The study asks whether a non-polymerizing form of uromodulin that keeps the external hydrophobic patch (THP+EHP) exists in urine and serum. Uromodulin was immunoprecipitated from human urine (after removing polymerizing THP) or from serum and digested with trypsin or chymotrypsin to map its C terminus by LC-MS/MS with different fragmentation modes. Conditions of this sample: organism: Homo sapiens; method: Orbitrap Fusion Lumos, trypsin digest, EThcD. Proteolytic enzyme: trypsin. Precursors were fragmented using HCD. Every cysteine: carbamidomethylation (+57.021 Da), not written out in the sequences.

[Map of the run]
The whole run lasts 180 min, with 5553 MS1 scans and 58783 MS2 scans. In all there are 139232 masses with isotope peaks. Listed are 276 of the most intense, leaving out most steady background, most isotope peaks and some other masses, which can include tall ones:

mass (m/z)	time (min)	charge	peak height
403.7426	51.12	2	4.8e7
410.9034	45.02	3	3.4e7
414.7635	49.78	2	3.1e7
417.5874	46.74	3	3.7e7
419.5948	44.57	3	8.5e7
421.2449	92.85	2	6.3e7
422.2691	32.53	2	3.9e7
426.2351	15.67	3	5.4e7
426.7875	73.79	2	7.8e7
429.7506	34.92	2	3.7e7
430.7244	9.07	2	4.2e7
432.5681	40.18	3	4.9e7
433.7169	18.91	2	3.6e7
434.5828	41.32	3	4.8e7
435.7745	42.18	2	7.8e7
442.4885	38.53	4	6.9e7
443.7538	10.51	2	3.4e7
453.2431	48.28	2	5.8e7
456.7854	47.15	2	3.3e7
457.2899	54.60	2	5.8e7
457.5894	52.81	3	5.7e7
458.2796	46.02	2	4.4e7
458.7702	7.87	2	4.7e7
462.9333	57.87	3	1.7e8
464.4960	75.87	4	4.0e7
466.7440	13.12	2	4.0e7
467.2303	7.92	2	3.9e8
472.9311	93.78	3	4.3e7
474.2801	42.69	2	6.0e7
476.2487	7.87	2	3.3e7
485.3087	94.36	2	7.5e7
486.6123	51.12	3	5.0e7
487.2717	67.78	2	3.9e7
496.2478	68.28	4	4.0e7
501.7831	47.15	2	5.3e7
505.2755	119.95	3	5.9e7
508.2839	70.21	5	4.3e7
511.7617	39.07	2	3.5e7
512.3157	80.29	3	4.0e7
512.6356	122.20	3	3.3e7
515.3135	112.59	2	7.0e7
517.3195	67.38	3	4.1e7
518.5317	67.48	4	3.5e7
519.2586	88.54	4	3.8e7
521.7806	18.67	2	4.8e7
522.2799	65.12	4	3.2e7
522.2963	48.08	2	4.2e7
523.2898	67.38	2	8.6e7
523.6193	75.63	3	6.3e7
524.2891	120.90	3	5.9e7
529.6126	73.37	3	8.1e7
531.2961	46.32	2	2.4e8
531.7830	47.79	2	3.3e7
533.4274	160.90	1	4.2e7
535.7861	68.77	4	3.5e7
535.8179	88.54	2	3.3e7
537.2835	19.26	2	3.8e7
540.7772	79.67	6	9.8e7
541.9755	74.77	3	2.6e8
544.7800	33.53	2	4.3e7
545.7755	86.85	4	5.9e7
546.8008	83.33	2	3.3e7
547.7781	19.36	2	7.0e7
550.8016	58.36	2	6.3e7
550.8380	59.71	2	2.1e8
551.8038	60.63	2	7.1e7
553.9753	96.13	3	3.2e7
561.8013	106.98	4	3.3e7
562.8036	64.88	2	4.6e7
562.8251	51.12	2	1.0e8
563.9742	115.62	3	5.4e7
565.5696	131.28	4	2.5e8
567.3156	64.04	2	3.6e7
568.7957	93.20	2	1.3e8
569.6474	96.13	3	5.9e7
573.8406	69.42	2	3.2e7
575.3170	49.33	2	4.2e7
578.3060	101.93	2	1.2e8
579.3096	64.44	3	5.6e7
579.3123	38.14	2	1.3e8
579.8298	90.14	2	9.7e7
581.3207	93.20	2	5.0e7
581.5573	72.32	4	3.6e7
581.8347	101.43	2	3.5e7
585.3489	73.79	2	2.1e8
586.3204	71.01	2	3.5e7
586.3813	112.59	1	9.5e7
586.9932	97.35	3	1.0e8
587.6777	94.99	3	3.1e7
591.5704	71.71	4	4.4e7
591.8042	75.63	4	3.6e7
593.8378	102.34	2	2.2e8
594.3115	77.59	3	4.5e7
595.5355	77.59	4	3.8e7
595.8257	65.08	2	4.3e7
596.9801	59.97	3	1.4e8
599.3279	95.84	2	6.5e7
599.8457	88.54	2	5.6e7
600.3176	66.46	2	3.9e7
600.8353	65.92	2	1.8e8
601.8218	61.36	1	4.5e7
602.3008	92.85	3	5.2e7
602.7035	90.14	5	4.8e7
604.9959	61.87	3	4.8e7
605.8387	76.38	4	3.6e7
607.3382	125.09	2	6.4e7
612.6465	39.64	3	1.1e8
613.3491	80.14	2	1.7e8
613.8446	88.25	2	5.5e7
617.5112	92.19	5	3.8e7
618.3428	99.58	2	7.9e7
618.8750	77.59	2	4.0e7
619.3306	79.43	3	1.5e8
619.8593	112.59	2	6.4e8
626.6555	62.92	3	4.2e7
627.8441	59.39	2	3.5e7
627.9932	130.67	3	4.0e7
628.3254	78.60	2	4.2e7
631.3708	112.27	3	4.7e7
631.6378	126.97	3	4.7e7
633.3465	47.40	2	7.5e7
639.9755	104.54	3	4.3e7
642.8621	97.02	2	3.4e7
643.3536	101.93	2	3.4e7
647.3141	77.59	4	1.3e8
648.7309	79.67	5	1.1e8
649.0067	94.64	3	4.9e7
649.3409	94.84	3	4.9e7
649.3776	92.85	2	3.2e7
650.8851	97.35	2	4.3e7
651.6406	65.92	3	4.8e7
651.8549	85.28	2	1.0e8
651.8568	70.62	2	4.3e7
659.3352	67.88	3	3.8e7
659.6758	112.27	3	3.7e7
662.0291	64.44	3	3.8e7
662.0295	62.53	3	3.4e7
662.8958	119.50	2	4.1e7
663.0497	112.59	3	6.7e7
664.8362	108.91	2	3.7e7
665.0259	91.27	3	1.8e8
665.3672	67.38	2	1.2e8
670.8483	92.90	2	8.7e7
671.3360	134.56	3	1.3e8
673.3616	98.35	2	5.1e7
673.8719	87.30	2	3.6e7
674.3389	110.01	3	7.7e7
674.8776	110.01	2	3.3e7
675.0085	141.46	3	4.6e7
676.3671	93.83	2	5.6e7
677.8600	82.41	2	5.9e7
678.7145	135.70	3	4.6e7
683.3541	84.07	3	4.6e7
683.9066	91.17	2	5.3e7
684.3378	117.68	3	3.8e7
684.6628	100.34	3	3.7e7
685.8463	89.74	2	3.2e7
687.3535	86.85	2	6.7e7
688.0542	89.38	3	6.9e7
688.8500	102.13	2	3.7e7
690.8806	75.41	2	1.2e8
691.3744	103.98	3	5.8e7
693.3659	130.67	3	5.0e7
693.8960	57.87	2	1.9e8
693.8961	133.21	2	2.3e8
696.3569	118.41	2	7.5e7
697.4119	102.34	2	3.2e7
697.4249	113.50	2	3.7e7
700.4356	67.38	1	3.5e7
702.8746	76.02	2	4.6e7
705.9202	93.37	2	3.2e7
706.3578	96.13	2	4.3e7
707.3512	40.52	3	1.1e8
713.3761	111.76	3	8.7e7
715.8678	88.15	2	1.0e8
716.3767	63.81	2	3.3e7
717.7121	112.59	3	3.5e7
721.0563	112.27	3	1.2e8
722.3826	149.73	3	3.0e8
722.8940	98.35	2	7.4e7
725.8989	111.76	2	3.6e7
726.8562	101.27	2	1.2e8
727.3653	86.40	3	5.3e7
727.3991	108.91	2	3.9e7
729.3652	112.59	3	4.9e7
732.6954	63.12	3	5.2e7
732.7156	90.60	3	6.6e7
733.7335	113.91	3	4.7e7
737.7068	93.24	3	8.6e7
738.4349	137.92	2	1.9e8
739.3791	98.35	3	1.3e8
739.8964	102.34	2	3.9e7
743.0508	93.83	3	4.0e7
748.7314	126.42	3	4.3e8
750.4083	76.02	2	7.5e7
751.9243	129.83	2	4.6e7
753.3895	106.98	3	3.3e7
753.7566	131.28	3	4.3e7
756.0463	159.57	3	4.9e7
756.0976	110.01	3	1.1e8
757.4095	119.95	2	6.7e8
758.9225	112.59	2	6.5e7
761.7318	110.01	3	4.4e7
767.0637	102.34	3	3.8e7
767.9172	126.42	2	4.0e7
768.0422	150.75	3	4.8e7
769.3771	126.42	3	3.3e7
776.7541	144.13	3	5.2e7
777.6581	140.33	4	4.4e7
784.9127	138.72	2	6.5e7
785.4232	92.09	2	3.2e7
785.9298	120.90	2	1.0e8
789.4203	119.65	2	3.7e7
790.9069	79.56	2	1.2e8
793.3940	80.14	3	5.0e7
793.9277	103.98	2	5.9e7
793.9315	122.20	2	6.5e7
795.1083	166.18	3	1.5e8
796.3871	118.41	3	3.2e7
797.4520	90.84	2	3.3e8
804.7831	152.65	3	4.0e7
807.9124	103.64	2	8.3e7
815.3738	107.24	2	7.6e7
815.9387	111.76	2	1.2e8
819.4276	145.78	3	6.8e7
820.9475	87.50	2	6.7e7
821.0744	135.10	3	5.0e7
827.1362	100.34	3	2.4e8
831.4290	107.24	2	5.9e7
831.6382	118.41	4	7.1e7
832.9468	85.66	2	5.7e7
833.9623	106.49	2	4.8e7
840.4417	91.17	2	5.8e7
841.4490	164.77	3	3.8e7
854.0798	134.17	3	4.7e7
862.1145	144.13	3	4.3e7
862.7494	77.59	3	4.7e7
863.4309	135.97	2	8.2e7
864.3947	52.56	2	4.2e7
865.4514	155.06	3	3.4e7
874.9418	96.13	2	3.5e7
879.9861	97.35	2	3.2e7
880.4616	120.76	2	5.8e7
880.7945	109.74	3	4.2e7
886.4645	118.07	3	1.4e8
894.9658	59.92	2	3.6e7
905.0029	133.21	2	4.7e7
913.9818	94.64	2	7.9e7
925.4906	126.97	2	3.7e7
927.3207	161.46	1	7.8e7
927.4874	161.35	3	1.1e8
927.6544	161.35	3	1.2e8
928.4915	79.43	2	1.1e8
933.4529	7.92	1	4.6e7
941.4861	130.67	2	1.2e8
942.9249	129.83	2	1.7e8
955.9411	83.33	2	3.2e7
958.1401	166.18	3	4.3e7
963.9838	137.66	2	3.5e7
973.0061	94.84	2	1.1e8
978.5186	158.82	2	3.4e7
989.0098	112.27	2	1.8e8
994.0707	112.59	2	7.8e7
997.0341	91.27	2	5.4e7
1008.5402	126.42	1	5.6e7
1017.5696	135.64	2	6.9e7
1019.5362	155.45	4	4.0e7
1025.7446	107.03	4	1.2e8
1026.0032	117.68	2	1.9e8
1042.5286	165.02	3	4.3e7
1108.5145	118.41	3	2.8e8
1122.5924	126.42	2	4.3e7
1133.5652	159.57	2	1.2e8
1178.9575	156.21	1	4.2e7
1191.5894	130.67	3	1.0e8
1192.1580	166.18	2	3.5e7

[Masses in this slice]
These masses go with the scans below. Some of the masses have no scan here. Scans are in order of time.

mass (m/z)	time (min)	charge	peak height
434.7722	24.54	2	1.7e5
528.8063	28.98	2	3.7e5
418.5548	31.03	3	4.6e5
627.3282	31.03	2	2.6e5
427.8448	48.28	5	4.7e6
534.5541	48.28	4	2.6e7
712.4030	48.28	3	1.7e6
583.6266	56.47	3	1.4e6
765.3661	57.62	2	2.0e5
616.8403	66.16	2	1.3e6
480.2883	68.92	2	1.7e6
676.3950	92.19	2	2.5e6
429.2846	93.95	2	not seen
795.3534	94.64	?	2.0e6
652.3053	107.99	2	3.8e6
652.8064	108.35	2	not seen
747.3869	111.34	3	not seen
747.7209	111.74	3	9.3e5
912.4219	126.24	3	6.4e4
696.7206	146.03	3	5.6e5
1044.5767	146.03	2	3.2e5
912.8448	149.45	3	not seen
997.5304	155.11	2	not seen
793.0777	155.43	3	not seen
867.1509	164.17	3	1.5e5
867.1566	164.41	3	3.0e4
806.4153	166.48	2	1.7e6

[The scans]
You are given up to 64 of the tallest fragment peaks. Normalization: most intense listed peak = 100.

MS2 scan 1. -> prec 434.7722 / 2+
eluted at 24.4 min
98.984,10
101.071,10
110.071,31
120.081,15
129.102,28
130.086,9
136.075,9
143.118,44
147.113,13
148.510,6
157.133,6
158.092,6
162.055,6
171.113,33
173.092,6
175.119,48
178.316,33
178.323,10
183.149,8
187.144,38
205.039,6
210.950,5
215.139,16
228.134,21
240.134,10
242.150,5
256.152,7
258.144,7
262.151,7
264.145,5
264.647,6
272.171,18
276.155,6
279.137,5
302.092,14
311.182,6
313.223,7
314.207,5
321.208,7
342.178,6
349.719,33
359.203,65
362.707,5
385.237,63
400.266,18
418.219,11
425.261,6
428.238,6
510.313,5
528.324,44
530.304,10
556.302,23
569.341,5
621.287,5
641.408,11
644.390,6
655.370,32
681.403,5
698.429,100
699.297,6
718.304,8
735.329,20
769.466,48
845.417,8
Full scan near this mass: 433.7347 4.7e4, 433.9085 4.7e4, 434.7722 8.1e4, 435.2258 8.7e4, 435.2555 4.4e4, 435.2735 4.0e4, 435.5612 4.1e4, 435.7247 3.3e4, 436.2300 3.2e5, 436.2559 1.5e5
Fragment annotation:
y1	175.119
y2	272.171
y3	400.266
y4	528.324
y5	641.408
y5++	321.208
y6	698.429
y6++	349.719
y7	769.466
y7++	385.237
b2	171.113
b3	228.134
y1-NH3	158.092
y4-H2O	510.313
y4-NH3++	256.152
y6-NH3	681.403
a2	143.118
int. LQ	242.150
Q immonium	101.071
Proposed peptides:
1. VAGLQKPR, secure, 99%

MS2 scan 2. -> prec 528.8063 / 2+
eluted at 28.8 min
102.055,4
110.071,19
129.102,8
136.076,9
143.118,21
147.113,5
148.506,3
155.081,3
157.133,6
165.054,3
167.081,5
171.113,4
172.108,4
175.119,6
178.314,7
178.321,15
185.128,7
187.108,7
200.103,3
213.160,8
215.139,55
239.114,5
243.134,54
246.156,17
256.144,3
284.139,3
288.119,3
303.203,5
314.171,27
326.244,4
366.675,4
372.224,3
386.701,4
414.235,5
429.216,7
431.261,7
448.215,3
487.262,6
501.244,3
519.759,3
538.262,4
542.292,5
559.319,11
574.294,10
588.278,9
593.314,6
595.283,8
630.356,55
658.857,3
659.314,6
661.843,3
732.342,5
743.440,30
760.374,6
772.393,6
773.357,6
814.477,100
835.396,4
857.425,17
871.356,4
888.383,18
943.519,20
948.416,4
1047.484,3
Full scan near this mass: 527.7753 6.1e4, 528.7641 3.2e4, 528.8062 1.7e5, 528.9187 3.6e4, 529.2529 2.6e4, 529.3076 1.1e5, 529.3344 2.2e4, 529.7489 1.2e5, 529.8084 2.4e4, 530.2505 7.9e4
Fragment annotation:
y1	147.113
y3	303.203
y4	431.261
y5	559.319
y6	630.356
y7	743.440
y7++	372.224
y8	814.477
y9	943.519
b2	243.134
b3	314.171
y1-H2O	129.102
y4-NH3	414.235
y5-NH3	542.292
a2	215.139
int. AL-CO	157.133
int. AQ-CO	172.108
int. AL	185.128
int. AQ	200.103
E immonium	102.055
Proposed peptides:
1. LEALAQQGVK, secure, 99%
Another precursor seems to contribute: GIDNASYYR (2+), giving b2 171.113, y1 175.119, y3 501.244, y4 588.278, y5 659.314, y6 773.357, y7 888.383

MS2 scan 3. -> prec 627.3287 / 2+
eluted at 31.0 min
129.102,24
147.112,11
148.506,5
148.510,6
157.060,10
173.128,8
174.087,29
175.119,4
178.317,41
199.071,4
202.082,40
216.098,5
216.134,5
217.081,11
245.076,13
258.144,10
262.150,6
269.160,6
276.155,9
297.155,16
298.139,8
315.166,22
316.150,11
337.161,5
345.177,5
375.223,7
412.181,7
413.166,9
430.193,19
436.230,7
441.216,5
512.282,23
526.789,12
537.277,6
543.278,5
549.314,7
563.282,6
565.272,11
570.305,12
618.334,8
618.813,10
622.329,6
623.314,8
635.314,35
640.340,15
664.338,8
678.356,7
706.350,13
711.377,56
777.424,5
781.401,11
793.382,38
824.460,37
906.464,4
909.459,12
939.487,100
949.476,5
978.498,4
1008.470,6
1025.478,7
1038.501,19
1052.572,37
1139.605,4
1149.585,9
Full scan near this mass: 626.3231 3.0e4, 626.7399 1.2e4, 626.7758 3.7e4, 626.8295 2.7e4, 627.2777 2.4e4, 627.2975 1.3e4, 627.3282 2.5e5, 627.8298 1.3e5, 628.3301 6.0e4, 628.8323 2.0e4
Fragment annotation:
y1	147.112
y2	276.155
y3	375.223
y4	512.282
y5	640.340
y6	711.377
y7	824.460
y8	939.487
y9	1052.572
y9++	526.789
y10	1139.605
y10++	570.305
b2	202.082
b3	315.166
b4	430.193
b5	543.278
b9	978.498
y1-H2O	129.102
y2-H2O	258.144
y5-H2O	622.329
y5-NH3	623.314
b3-H2O	297.155
b3-NH3	298.139
b4-H2O	412.181
b4-NH3	413.166
a2	174.087
precursor-NH3++	618.813
int. SLD	316.150
int. AQH	337.161
int. AQHV	436.230
Proposed peptides:
1. NSLDLAQHVEK, secure, 99%
Another precursor seems to contribute: DESQSAPFESR (2+), giving y1 175.119, b2 245.076, y2 262.150, y5 635.314, y6 706.350, y7 793.382, y9 1008.470

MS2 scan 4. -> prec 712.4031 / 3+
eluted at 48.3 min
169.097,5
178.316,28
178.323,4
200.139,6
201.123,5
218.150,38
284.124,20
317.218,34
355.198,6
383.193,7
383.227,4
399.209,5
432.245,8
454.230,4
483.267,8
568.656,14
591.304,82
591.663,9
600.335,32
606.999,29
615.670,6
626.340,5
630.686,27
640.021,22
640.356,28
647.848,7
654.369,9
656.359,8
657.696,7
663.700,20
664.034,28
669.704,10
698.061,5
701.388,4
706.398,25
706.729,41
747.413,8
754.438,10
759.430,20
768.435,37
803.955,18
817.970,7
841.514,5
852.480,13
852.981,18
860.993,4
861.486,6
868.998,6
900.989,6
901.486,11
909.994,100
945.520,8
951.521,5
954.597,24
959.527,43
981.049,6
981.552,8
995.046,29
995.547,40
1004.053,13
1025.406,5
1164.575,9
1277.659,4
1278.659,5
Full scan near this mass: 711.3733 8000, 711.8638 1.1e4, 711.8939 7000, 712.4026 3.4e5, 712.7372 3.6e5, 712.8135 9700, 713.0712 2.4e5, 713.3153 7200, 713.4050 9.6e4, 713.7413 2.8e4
Fragment annotation:
y2	218.150
y3	317.218
y4	432.245
y6	600.335
y8	841.514
y9	954.597
y16++	868.998
b4	399.209
b7++	383.227
b9++	483.267
b11++	591.304
b12++	647.848
b14++	768.435
b16++	852.480
b17++	909.994
b18++	959.527
b19++	995.046
y2-H2O	200.139
y2-NH3	201.123
b11-NH3	1164.575
b12-NH3	1277.659
b14-H2O++	759.430
b17-H2O++	900.989
b17-NH3++	901.486
precursor-H2O+++	706.398
precursor-NH3+++	706.729
int. PA	169.097
int. PAD	284.124
int. PADV	383.193
int. PADVA	454.230
b16++ isotope	852.981
b19++ isotope	995.547
b12-NH3 isotope	1278.659
Proposed peptides:
1. GNARPIRAETDLKLPADVAK, secure, 99%

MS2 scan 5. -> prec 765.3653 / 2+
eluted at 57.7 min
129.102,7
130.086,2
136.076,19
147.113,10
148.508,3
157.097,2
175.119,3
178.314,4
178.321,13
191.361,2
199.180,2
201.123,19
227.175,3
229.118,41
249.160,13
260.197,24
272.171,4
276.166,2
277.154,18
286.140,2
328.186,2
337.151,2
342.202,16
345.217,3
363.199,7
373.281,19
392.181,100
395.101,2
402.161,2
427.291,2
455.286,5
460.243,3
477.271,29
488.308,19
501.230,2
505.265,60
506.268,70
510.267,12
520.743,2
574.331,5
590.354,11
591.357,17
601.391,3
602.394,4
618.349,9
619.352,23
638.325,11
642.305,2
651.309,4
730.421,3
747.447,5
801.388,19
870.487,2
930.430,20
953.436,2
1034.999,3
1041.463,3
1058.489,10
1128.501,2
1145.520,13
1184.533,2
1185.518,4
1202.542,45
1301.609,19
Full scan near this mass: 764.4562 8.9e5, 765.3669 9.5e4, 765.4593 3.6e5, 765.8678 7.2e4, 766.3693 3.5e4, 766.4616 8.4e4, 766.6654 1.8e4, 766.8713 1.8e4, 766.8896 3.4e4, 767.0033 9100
Fragment annotation:
y1	175.119
y2	276.166
y3	363.199
y4	510.267
y5	638.325
y6	801.388
y7	930.430
y8	1058.489
y9	1145.520
y10	1202.542
y11	1301.609
y11++	651.309
b2	229.118
b3	328.186
y8-NH3	1041.463
y8-H2O++	520.743
y9-NH3	1128.501
y10-H2O	1184.533
y10-NH3	1185.518
y11-H2O++	642.305
a2	201.123
int. EVG	286.140
int. GSQE	402.161
Y immonium	136.076
Proposed peptides:
1. VEVGSQEYQFSTR, secure, 99%

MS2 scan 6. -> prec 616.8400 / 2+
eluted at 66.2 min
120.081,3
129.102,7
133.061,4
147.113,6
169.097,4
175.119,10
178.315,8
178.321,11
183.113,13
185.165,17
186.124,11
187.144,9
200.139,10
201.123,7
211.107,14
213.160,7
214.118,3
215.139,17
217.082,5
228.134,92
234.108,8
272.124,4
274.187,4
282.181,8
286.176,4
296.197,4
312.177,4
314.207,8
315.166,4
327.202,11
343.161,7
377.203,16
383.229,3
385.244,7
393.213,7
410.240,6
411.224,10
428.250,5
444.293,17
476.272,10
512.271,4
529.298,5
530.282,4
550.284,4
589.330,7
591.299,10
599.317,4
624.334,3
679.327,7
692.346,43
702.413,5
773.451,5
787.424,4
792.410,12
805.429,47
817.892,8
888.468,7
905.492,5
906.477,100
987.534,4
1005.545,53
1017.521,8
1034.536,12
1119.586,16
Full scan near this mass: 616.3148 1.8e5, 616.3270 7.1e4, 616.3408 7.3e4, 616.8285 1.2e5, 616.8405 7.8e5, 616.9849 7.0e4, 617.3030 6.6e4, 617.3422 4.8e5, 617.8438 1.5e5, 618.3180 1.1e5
Fragment annotation:
y1	147.113
y3	377.203
y4	476.272
y5	591.299
y6	692.346
y7	805.429
y8	906.477
y9	1005.545
y10	1119.586
b2	228.134
b3	327.202
b4	428.250
y1-H2O	129.102
y7-H2O	787.424
y8-H2O	888.468
y9-H2O	987.534
b2-NH3	211.107
b4-H2O	410.240
b4-NH3	411.224
a2	200.139
int. VT-H2O	183.113
int. NV-CO	186.124
int. TL-CO	187.144
int. VT	201.123
int. NV	214.118
int. TL	215.139
int. TD	217.082
int. VTL-H2O	296.197
int. VTL	314.207
int. NVT	315.166
Proposed peptides:
1. LNVTLTDVTEK, secure, 99%

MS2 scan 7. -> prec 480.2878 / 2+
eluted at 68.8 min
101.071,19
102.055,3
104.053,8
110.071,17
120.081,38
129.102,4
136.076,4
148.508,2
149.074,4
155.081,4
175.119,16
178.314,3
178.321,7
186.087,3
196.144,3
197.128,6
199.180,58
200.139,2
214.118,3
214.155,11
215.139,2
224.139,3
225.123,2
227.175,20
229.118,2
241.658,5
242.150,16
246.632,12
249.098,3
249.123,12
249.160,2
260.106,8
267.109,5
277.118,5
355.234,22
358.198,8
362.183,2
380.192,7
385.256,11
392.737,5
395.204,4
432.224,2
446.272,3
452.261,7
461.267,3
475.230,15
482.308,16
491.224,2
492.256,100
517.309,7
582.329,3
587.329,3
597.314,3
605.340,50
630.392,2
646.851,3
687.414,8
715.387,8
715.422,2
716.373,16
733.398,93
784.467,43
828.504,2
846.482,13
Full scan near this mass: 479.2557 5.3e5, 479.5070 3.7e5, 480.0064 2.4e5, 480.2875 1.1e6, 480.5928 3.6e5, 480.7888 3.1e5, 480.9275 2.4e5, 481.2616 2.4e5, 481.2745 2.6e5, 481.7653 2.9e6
Fragment annotation:
y1	175.119
y3	395.204
y4	492.256
y4++	246.632
y5	605.340
y6	733.398
y7	846.482
b2	227.175
b3	355.234
y4-NH3	475.230
y6-NH3	716.373
a2	199.180
int. PG	155.081
int. LQ-CO	214.155
int. LQ	242.150
Q immonium	101.071
Y immonium	136.076
Proposed peptides:
1. LLQLPGYR, secure, 99%
Another precursor seems to contribute: FELEHPGIAGTLR (3+), giving b2 277.118, y4 446.272, y5 517.309, y6 630.392, y7 687.414, y8 784.467

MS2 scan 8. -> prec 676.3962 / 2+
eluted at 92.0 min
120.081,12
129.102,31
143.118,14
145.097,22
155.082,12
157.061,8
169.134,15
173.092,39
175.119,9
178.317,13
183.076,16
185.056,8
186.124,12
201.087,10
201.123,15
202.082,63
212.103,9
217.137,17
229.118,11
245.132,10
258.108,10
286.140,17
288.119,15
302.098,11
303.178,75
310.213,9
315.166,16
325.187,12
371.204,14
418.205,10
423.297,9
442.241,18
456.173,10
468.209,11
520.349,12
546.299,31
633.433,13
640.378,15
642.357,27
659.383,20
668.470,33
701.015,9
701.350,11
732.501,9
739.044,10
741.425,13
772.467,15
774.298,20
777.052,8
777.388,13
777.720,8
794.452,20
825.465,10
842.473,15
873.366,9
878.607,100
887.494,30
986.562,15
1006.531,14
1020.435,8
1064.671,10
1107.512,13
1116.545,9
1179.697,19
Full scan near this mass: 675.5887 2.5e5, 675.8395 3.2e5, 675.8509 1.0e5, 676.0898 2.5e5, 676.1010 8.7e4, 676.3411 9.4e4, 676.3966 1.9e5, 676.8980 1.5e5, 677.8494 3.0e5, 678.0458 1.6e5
Fragment annotation:
y6	668.470
y8	878.607
y10	1064.671
y11	1179.697
b2	173.092
b3	288.119
y1-H2O	129.102
b2-H2O	155.082
b5-H2O	456.173
a2	145.097
int. DGE	302.098
int. LPV	310.213
int. LPVI	423.297
int. PLPVI	520.349
int. PLPVII	633.433
Proposed peptides:
1. TADGEPLPVIIVK, probable, 90%
Another precursor seems to contribute: EAGLDLDGKDEHGQTFVDLIKDQR (4+), giving y1 175.119, b2 201.087, b3 258.108, y2 303.178, y3 418.205, y4 546.299, y5 659.383, y6 772.467, y7 887.494, y8 986.562

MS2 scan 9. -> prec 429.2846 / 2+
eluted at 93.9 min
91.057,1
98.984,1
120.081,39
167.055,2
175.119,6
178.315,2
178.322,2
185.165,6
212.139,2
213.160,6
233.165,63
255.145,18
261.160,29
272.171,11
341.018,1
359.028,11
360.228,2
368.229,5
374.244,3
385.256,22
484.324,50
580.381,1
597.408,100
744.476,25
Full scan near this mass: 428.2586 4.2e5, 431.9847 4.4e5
Fragment annotation:
y1	175.119
y2	272.171
y3	385.256
y4	484.324
y5	597.408
y6	744.476
b2	261.160
b3	374.244
y2-NH3	255.145
y3-NH3	368.229
y5-NH3	580.381
a2	233.165
int. LV-CO	185.165
int. LV	213.160
int. FLV	360.228
F immonium	120.081
Proposed peptides:
1. LFLVLPR, secure, 99%

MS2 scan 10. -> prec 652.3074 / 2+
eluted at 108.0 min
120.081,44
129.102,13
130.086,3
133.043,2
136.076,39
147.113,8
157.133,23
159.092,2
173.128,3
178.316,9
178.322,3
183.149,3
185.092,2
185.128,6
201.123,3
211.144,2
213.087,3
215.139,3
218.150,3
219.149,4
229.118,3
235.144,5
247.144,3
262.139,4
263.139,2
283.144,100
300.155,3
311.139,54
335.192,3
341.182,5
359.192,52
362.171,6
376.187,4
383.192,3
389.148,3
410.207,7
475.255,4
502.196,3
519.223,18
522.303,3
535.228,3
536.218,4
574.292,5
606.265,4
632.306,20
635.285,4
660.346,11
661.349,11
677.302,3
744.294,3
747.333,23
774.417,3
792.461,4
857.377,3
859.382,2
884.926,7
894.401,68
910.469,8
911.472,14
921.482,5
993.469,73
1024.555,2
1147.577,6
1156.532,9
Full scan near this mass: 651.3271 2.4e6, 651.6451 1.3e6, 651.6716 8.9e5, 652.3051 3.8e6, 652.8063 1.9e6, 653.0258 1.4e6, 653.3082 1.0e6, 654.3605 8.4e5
Fragment annotation:
y1	147.113
y2	262.139
y3	359.192
y4	519.223
y5	632.306
y6	747.333
y7	894.401
y8	993.469
y9	1156.532
b2	311.139
b3	410.207
y1-H2O	129.102
y1-NH3	130.086
y3-H2O	341.182
y4-NH3	502.196
a2	283.144
int. PD-CO	185.092
int. DL-CO	201.123
int. PD	213.087
int. VF-CO	219.149
int. DL	229.118
int. YV-CO	235.144
int. VF	247.144
int. YV	263.139
int. VFD	362.171
int. FDL	376.187
int. DLC	389.148
int. VFDL	475.255
int. FDLC	536.218
F immonium	120.081
C(cam) immonium	133.043
Y immonium	136.076
Proposed peptides:
1. FYVFDLCPDK, secure, 99%

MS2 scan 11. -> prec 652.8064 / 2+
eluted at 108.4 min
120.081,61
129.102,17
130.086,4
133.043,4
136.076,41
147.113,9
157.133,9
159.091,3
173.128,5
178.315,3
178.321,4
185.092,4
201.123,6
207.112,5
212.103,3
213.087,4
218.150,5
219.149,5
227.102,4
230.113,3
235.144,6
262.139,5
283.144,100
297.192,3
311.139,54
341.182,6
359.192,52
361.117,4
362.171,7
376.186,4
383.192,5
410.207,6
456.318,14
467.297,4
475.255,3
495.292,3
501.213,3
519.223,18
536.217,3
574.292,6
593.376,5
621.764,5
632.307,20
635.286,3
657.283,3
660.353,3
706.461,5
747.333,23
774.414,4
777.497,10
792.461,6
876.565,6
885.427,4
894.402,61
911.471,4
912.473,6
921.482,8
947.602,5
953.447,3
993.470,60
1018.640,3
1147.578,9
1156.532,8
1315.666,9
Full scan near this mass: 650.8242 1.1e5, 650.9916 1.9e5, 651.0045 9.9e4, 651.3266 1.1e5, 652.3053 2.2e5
Fragment annotation:
y1	147.113
y2	262.139
y3	359.192
y4	519.223
y5	632.307
y6	747.333
y7	894.402
y8	993.470
y9	1156.532
b2	311.139
b3	410.207
y1-H2O	129.102
y1-NH3	130.086
y3-H2O	341.182
y4-H2O	501.213
a2	283.144
int. PD-CO	185.092
int. PD	213.087
int. VFD	362.171
int. FDL	376.186
int. VFDL	475.255
int. FDLC	536.217
F immonium	120.081
C(cam) immonium	133.043
Y immonium	136.076
Proposed peptides:
1. FYVFDLCPDK as its M+1 isotope, secure, 99%

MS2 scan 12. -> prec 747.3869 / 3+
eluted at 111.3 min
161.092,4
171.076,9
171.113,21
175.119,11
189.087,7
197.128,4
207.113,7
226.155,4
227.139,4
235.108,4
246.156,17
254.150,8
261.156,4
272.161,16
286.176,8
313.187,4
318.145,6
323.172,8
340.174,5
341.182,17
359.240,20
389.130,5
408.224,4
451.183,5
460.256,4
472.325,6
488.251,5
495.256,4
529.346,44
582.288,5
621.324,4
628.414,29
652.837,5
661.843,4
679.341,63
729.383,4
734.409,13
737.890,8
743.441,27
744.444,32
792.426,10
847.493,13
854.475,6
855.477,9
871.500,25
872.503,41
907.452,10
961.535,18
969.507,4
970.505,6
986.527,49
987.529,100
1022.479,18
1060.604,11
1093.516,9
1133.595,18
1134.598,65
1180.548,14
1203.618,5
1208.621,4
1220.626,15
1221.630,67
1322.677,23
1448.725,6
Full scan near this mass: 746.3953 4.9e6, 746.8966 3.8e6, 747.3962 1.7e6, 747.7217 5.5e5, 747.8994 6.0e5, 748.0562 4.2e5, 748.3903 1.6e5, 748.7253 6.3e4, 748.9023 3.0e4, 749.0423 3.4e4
Fragment annotation:
y3	261.156
y4	408.224
y5	495.256
y6	582.288
y7	679.341
y7++	340.174
y8	792.426
y9	907.452
y10	1022.479
y11	1093.516
y12	1180.548
b5	621.324
b6	734.409
b7	847.493
b9	961.535
b10	1060.604
b14	1448.725
int. SADD	389.130
Proposed peptides:
1. KISEYLIGGVSADDLPSSFGGK, secure, 99%
Another precursor seems to contribute: GLTSFDQDVGLLAR (2+), giving b2 171.113, y1 175.119, y2 246.156, b3 272.161, y3 359.240, y4 472.325, y5 529.346, y6 628.414, y7 743.441, y8 871.500, y9 986.527, y10 1133.595, y11 1220.626

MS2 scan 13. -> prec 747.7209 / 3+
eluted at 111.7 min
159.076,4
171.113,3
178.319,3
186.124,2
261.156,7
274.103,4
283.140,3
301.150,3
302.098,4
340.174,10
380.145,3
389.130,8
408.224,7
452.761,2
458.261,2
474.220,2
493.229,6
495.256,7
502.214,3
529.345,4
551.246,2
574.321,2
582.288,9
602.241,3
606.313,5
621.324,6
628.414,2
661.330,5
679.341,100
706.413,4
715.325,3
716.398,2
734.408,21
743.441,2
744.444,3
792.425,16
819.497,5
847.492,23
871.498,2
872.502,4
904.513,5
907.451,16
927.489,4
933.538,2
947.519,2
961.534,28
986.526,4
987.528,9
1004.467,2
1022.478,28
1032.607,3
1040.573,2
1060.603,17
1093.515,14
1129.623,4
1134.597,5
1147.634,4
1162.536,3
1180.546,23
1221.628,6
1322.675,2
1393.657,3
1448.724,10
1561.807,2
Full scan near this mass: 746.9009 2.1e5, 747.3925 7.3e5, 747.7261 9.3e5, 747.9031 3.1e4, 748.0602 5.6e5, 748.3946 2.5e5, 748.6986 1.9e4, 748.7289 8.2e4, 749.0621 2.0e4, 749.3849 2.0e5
Fragment annotation:
y3	261.156
y4	408.224
y5	495.256
y6	582.288
y7	679.341
y7++	340.174
y8	792.425
y9	907.451
y10	1022.478
y11	1093.515
y12	1180.546
y15	1393.657
b4	458.261
b5	621.324
b6	734.408
b7	847.492
b8	904.513
b8++	452.761
b9	961.534
b10	1060.603
b11	1147.634
b11++	574.321
b14	1448.724
b15	1561.807
y2-H2O	186.124
y7-H2O	661.330
y10-H2O	1004.467
y12-H2O	1162.536
b6-H2O	716.398
b11-H2O	1129.623
a6	706.413
a7	819.497
a9	933.538
a10	1032.607
int. SA	159.076
int. IG	171.113
int. SAD	274.103
int. GGVS	301.150
int. ADD	302.098
int. SEY	380.145
int. SADD	389.130
int. ISEY	493.229
Proposed peptides:
1. KISEYLIGGVSADDLPSSFGGK as its M+1 isotope, secure, 99%

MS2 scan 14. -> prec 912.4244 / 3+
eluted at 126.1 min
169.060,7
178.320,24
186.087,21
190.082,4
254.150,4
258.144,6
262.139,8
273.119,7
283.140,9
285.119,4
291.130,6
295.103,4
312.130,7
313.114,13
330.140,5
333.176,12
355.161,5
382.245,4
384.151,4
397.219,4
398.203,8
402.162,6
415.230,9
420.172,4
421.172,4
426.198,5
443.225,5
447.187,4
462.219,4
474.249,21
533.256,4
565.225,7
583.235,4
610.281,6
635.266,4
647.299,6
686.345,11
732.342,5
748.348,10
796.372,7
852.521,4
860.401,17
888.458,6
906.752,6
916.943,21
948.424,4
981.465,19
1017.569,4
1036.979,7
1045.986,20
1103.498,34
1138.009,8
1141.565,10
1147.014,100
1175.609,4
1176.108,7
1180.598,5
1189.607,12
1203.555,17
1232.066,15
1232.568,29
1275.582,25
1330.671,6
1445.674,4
Fragment annotation:
y2	262.139
y3	333.176
y4	462.219
y5	533.256
y6	647.299
y7	748.348
y9	948.424
y11++	610.281
y13++	732.342
y14++	796.372
y15++	860.401
y16++	916.943
y17++	981.465
y18++	1045.986
y19++	1103.498
y20++	1147.014
y21++	1203.555
y22++	1232.066
y23++	1275.582
b2	186.087
b3	273.119
b4	330.140
b5	443.225
y13-H2O	1445.674
y18-H2O++	1036.979
y20-H2O++	1138.009
b2-NH3	169.060
b4-H2O	312.130
b4-NH3	313.114
b5-NH3	426.198
a5	415.230
int. SGL	258.144
y22++ isotope	1232.568
Proposed peptides:
1. ANSGLSDEEIQQMIRDAETNAEADK, secure, 99%

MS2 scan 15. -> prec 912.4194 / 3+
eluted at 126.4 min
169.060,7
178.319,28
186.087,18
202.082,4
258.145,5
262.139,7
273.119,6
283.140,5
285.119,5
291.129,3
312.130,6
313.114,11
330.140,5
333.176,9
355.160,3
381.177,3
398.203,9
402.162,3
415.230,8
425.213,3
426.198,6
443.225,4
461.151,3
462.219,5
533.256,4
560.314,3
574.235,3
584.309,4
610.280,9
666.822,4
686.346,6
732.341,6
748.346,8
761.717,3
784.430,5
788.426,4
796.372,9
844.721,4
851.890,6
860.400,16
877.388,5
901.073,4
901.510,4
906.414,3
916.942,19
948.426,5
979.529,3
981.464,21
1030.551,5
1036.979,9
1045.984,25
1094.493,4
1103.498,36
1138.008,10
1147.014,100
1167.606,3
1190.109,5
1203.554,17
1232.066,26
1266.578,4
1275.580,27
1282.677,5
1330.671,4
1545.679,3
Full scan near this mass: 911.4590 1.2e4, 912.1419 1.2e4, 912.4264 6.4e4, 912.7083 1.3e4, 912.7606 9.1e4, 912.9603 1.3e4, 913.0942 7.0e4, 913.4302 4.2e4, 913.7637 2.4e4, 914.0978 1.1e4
Same precursor as scan 14 and at about the same time. Shared peaks include scan 14's y16++, y17++, y18++, y19++, y20++, y21++, y22++ and y23++.
Fragment annotation:
y2	262.139
y3	333.176
y4	462.219
y5	533.256
y7	748.346
y8	877.388
y9	948.426
y11++	610.280
y12++	666.822
y13++	732.341
y14++	796.372
y15++	860.400
y16++	916.942
y17++	981.464
y18++	1045.984
y19++	1103.498
y20++	1147.014
y21++	1203.554
y22++	1232.066
y23++	1275.580
b2	186.087
b3	273.119
b4	330.140
b5	443.225
y15-NH3++	851.890
y18-H2O++	1036.979
y19-H2O++	1094.493
y20-H2O++	1138.008
y23-H2O++	1266.578
b2-NH3	169.060
b4-H2O	312.130
b4-NH3	313.114
b5-H2O	425.213
b5-NH3	426.198
a5	415.230
precursor-H2O+++	906.414
int. NS	202.082
int. SGL	258.145
int. SDEE	461.151
Proposed peptides:
1. ANSGLSDEEIQQMIRDAETNAEADK, secure, 99%

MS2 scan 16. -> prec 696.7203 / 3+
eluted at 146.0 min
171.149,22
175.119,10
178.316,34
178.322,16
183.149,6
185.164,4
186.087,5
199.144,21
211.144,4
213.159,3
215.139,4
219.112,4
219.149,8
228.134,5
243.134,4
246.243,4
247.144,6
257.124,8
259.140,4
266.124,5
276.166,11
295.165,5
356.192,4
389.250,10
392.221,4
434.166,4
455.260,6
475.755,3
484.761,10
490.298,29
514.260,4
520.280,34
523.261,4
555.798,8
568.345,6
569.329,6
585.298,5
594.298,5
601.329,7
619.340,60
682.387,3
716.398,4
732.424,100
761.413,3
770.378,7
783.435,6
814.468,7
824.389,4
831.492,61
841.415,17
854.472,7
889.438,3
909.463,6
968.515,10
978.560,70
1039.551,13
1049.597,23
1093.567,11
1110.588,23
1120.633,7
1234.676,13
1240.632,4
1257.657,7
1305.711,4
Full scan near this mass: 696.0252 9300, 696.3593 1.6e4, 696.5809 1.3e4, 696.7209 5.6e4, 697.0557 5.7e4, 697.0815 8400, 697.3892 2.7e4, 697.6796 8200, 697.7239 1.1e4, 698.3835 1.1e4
Fragment annotation:
y1	175.119
y2	276.166
y3	389.250
y4	490.298
y5	619.340
y6	732.424
y7	831.492
y8	978.560
y9	1049.597
y10	1120.633
y11	1234.676
y12	1305.711
b2	199.144
b5	455.260
b6	568.345
b7	682.387
b8	783.435
b9	854.472
b10	968.515
b11	1039.551
b12	1110.588
b13	1257.657
y2-NH3	259.140
y5-H2O	601.329
y7-NH3	814.468
b12-NH3	1093.567
b13-NH3	1240.632
a2	171.149
int. VL-CO	185.164
int. GQ	186.087
int. VL	213.159
int. TL	215.139
int. AF	219.112
int. FV-CO	219.149
int. LN	228.134
int. LE	243.134
int. FV	247.144
int. AGQ	257.124
int. QLN	356.192
Proposed peptides:
1. VVAGQLNTANAAFVLETLTR, secure, 99%

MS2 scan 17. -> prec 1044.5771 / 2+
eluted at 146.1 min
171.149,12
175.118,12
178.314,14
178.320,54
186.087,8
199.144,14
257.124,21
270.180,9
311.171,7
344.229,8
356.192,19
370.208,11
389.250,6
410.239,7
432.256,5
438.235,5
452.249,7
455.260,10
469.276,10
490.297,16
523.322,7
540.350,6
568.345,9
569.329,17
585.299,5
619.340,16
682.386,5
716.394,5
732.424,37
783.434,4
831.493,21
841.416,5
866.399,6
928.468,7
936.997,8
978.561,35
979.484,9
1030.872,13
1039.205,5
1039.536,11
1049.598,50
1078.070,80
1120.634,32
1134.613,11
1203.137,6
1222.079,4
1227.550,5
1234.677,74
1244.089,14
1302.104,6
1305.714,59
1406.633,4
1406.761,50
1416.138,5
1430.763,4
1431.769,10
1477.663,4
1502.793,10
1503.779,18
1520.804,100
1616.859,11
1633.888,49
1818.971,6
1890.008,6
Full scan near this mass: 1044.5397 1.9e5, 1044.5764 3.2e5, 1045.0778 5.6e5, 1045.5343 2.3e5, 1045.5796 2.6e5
Same neutral mass as scan 16, in a different charge state and at about the same time. The peaks in common include that scan's y5, y6, y7, y8, y9, y10, y11 and y12.
Fragment annotation:
y1	175.118
y3	389.250
y4	490.297
y5	619.340
y6	732.424
y7	831.493
y8	978.561
y9	1049.598
y10	1120.634
y11	1234.677
y12	1305.714
y13	1406.761
y14	1520.804
y15	1633.888
y17	1818.971
y18	1890.008
b2	199.144
b3	270.180
b5	455.260
b6	568.345
b7	682.386
b8	783.434
y14-H2O	1502.793
y14-NH3	1503.779
y15-NH3	1616.859
y18-NH3++	936.997
b5-NH3	438.235
a2	171.149
a6	540.350
int. GQ	186.087
int. AGQ	257.124
int. QLN	356.192
int. AGQL	370.208
Proposed peptides:
1. VVAGQLNTANAAFVLETLTR, secure, 99%

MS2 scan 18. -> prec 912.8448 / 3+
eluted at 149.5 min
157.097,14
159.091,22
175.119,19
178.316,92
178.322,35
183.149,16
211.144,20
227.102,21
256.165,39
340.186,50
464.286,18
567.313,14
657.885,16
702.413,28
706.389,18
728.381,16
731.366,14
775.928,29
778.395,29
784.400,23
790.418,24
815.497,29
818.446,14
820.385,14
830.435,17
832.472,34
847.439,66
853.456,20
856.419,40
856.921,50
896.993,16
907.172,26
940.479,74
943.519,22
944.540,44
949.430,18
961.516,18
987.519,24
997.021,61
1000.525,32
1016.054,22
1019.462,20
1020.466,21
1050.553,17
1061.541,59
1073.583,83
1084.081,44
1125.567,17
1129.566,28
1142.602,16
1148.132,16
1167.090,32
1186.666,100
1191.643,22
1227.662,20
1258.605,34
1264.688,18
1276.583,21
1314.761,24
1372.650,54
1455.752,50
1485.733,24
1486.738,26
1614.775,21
Fragment annotation:
y1	175.119
y6	702.413
y7	815.497
y8	944.540
y9	1073.583
y10	1186.666
y11	1314.761
y11++	657.885
y19++	1084.081
y20++	1148.132
y21++	1191.643
y22+++	818.446
b10	1050.553
b12	1264.688
b15++	775.928
b16++	832.472
b17++	896.993
b18++	961.516
precursor-NH3+++	907.172
Proposed peptides:
1. IGIASKHDVETLSAKLEELTALLER, secure, 99%

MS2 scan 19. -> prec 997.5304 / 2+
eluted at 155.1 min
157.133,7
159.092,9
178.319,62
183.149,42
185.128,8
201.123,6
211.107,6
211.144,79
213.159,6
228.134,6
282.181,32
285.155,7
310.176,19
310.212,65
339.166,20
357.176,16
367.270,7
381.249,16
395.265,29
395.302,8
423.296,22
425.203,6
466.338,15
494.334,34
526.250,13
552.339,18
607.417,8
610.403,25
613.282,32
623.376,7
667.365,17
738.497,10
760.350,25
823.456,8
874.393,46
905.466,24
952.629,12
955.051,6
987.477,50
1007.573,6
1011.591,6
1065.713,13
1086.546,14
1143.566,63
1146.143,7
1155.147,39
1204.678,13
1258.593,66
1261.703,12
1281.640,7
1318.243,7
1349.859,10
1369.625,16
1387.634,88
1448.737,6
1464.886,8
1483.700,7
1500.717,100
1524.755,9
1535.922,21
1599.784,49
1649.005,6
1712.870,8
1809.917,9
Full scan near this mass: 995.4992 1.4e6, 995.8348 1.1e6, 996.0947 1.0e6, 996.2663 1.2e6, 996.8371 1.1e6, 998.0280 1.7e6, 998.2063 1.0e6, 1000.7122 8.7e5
Fragment annotation:
y2	310.176
y3	425.203
y4	526.250
y5	613.282
y6	760.350
y7	874.393
y8	987.477
y9	1086.546
y10	1143.566
y11	1258.593
y12	1387.634
y13	1500.717
y14	1599.784
y15	1712.870
y16	1809.917
y16++	905.466
b2	185.128
b3	282.181
b4	395.265
b5	494.334
b6	607.417
b10	1007.573
y12-H2O	1369.625
y13-NH3	1483.700
a2	157.133
a4	367.270
a5	466.338
int. LP-CO	183.149
int. LP	211.144
int. LV	213.159
int. LN	228.134
int. PLV	310.212
int. LPLV	423.296
int. PLVLE	552.339
int. PLVLED	667.365
Proposed peptides:
1. ALPLVLEDGVLNFSTDYK, secure, 99%

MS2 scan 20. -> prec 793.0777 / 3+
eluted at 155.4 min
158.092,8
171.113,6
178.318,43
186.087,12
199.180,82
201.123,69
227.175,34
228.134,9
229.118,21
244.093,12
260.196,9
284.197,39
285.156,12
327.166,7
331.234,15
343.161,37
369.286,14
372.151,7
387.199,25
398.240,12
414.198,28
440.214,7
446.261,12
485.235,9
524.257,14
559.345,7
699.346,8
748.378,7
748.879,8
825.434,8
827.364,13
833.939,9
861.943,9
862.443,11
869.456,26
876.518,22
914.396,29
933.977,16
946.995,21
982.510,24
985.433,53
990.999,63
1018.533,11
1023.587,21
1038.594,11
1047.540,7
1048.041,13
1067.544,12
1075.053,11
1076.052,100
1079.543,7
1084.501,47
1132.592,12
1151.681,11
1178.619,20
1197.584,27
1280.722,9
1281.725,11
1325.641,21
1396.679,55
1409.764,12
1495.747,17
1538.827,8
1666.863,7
Fragment annotation:
y3	387.199
y4	524.257
y7	827.364
y8	914.396
y9	985.433
y10	1084.501
y11	1197.584
y12	1325.641
y13	1396.679
y14	1495.747
y14++	748.378
y16++	861.943
y18++	946.995
y19++	982.510
y21++	1075.053
b2	229.118
b3	343.161
b4	414.198
b5	485.235
y1-NH3	158.092
a2	201.123
int. GL	171.113
int. NA	186.087
int. IN	228.134
int. GLN	285.156
int. GLNL	398.240
y14++ isotope	748.879
y16++ isotope	862.443
Proposed peptides:
1. DINAAGLNLVAQLVASSSEHPDR, secure, 99%
Another precursor seems to contribute: LLGINEAEQEEKFGFLLDALK (3+), giving b2 227.175, y2 260.196, b3 284.197, y3 331.234, y4 446.261, y5 559.345, y8 876.518, y9 1023.587, y10 1151.681, y11 1280.722, y12 1409.764, y14 1666.863

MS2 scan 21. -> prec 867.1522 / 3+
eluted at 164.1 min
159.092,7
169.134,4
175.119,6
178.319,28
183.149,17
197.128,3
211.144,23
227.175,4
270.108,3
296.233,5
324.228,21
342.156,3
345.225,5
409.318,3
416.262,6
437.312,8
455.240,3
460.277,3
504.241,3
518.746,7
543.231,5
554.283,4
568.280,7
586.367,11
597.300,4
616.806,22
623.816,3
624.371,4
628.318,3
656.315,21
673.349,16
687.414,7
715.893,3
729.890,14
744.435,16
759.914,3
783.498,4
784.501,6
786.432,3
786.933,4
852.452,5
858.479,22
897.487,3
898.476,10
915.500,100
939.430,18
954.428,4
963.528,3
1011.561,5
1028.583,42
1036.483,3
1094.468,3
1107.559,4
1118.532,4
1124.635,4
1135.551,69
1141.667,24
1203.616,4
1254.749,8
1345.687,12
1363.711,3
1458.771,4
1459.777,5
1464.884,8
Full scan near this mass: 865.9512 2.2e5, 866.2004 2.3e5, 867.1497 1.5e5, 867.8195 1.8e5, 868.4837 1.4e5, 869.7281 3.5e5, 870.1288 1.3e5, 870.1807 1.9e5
Fragment annotation:
y1	175.119
y3	345.225
y4	416.262
y6	586.367
y7	687.414
y8	744.435
y9	858.479
y10	915.500
y11	1028.583
y12	1141.667
y13	1254.749
y15	1464.884
b5	543.231
b6	656.315
b9	939.430
b10	1036.483
b10++	518.746
b11	1135.551
b11++	568.280
b12++	616.806
b13	1345.687
b13++	673.349
b14	1458.771
b14++	729.890
b15++	786.432
y10-H2O	897.487
y10-NH3	898.476
y11-NH3	1011.561
y12-NH3	1124.635
b11-NH3	1118.532
a6	628.318
a11	1107.559
int. PV-CO	169.134
int. LP-CO	183.149
int. PV	197.128
int. LP	211.144
int. LI	227.175
int. PLI	324.228
int. GFH	342.156
int. PLIL	437.312
int. GFHL	455.240
b15++ isotope	786.933
b14 isotope	1459.777
Proposed peptides:
1. NSGFHLPDAPVPLILLGNGTGLAGLR, secure, 99%

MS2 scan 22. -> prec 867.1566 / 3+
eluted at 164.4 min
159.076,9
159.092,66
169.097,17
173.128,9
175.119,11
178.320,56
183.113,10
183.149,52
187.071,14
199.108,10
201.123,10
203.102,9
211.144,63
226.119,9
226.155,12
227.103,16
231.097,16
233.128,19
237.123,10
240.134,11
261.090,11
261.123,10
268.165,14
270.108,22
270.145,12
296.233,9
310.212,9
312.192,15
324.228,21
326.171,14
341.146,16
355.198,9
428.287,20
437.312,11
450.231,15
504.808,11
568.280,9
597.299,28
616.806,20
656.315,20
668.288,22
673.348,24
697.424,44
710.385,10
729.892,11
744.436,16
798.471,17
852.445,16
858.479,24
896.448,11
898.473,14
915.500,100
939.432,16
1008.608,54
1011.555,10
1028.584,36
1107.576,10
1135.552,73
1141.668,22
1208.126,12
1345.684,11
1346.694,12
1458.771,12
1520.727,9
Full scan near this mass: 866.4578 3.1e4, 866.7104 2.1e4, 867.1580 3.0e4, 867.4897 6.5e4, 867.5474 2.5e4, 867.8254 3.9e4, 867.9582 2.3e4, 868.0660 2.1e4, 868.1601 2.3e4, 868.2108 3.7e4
The same precursor as scan 21 and at about the same time. Shared peaks include scan 21's b14, b14++, y1, y8, y9, y10, y11 and y12.
Fragment annotation:
y1	175.119
y8	744.436
y9	858.479
y10	915.500
y11	1028.584
y12	1141.668
b6	656.315
b9	939.432
b11	1135.552
b11++	568.280
b12++	616.806
b13	1345.684
b13++	673.348
b14	1458.771
b14++	729.892
y10-NH3	898.473
y11-NH3	1011.555
int. APV	268.165
int. VPL	310.212
int. PLI	324.228
int. LPD	326.171
int. PLIL	437.312
b13 isotope	1346.694
Proposed peptides:
1. NSGFHLPDAPVPLILLGNGTGLAGLR, probable, 90%

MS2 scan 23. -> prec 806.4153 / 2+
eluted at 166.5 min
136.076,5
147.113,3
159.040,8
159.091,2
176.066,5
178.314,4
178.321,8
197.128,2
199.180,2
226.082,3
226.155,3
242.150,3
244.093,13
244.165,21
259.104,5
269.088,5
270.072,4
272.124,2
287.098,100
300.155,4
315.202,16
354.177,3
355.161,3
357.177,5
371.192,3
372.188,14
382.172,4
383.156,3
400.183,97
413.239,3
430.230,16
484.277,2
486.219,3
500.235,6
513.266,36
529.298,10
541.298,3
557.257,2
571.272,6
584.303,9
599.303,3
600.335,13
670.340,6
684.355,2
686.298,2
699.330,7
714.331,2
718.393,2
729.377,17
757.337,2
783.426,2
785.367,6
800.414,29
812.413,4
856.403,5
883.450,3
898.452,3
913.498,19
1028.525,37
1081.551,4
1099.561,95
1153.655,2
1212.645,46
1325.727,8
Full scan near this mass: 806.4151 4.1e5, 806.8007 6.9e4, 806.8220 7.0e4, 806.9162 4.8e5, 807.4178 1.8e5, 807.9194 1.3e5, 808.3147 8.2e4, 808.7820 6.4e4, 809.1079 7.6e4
Fragment annotation:
y1	147.113
y2	244.165
y3	315.202
y4	430.230
y5	529.298
y6	600.335
y7	729.377
y8	800.414
y9	913.498
y10	1028.525
y11	1099.561
y12	1212.645
y13	1325.727
b1	159.040
b2	287.098
b3	400.183
b4	513.266
b5	584.303
b6	699.330
b7	812.413
b8	883.450
y2-H2O	226.155
y11-H2O	1081.551
y14-H2O++	718.393
b2-H2O	269.088
b2-NH3	270.072
b3-H2O	382.172
b3-NH3	383.156
a2	259.104
a3	372.188
int. QL	242.150
int. AEA	272.124
int. IAD	300.155
int. AVDA	357.177
int. ADLA	371.192
int. LIAD	413.239
Proposed peptides:
1. (carb)-DQLIADLAEAVDAPK, probable, 85%
2. none of these, outside chance, 15%

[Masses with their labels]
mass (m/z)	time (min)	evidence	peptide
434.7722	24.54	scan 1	VAGLQKPR
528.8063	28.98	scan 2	LEALAQQGVK
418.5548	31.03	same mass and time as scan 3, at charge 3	NSLDLAQHVEK
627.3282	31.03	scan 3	NSLDLAQHVEK
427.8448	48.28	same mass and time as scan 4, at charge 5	GNARPIRAETDLKLPADVAK
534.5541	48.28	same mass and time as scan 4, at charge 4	GNARPIRAETDLKLPADVAK
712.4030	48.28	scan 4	GNARPIRAETDLKLPADVAK
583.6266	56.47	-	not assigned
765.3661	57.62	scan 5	VEVGSQEYQFSTR
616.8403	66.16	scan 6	LNVTLTDVTEK
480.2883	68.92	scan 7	LLQLPGYR
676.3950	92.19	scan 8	TADGEPLPVIIVK
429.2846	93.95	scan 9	LFLVLPR
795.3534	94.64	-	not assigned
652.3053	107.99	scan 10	FYVFDLCPDK
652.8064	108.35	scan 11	FYVFDLCPDK as its M+1 isotope
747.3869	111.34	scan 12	KISEYLIGGVSADDLPSSFGGK
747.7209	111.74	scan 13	KISEYLIGGVSADDLPSSFGGK as its M+1 isotope
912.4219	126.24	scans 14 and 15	ANSGLSDEEIQQMIRDAETNAEADK
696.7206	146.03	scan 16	VVAGQLNTANAAFVLETLTR
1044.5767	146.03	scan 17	VVAGQLNTANAAFVLETLTR
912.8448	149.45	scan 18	IGIASKHDVETLSAKLEELTALLER
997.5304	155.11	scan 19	ALPLVLEDGVLNFSTDYK
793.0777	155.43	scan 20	DINAAGLNLVAQLVASSSEHPDR
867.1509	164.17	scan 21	NSGFHLPDAPVPLILLGNGTGLAGLR
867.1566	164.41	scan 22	NSGFHLPDAPVPLILLGNGTGLAGLR
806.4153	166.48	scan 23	(carb)-DQLIADLAEAVDAPK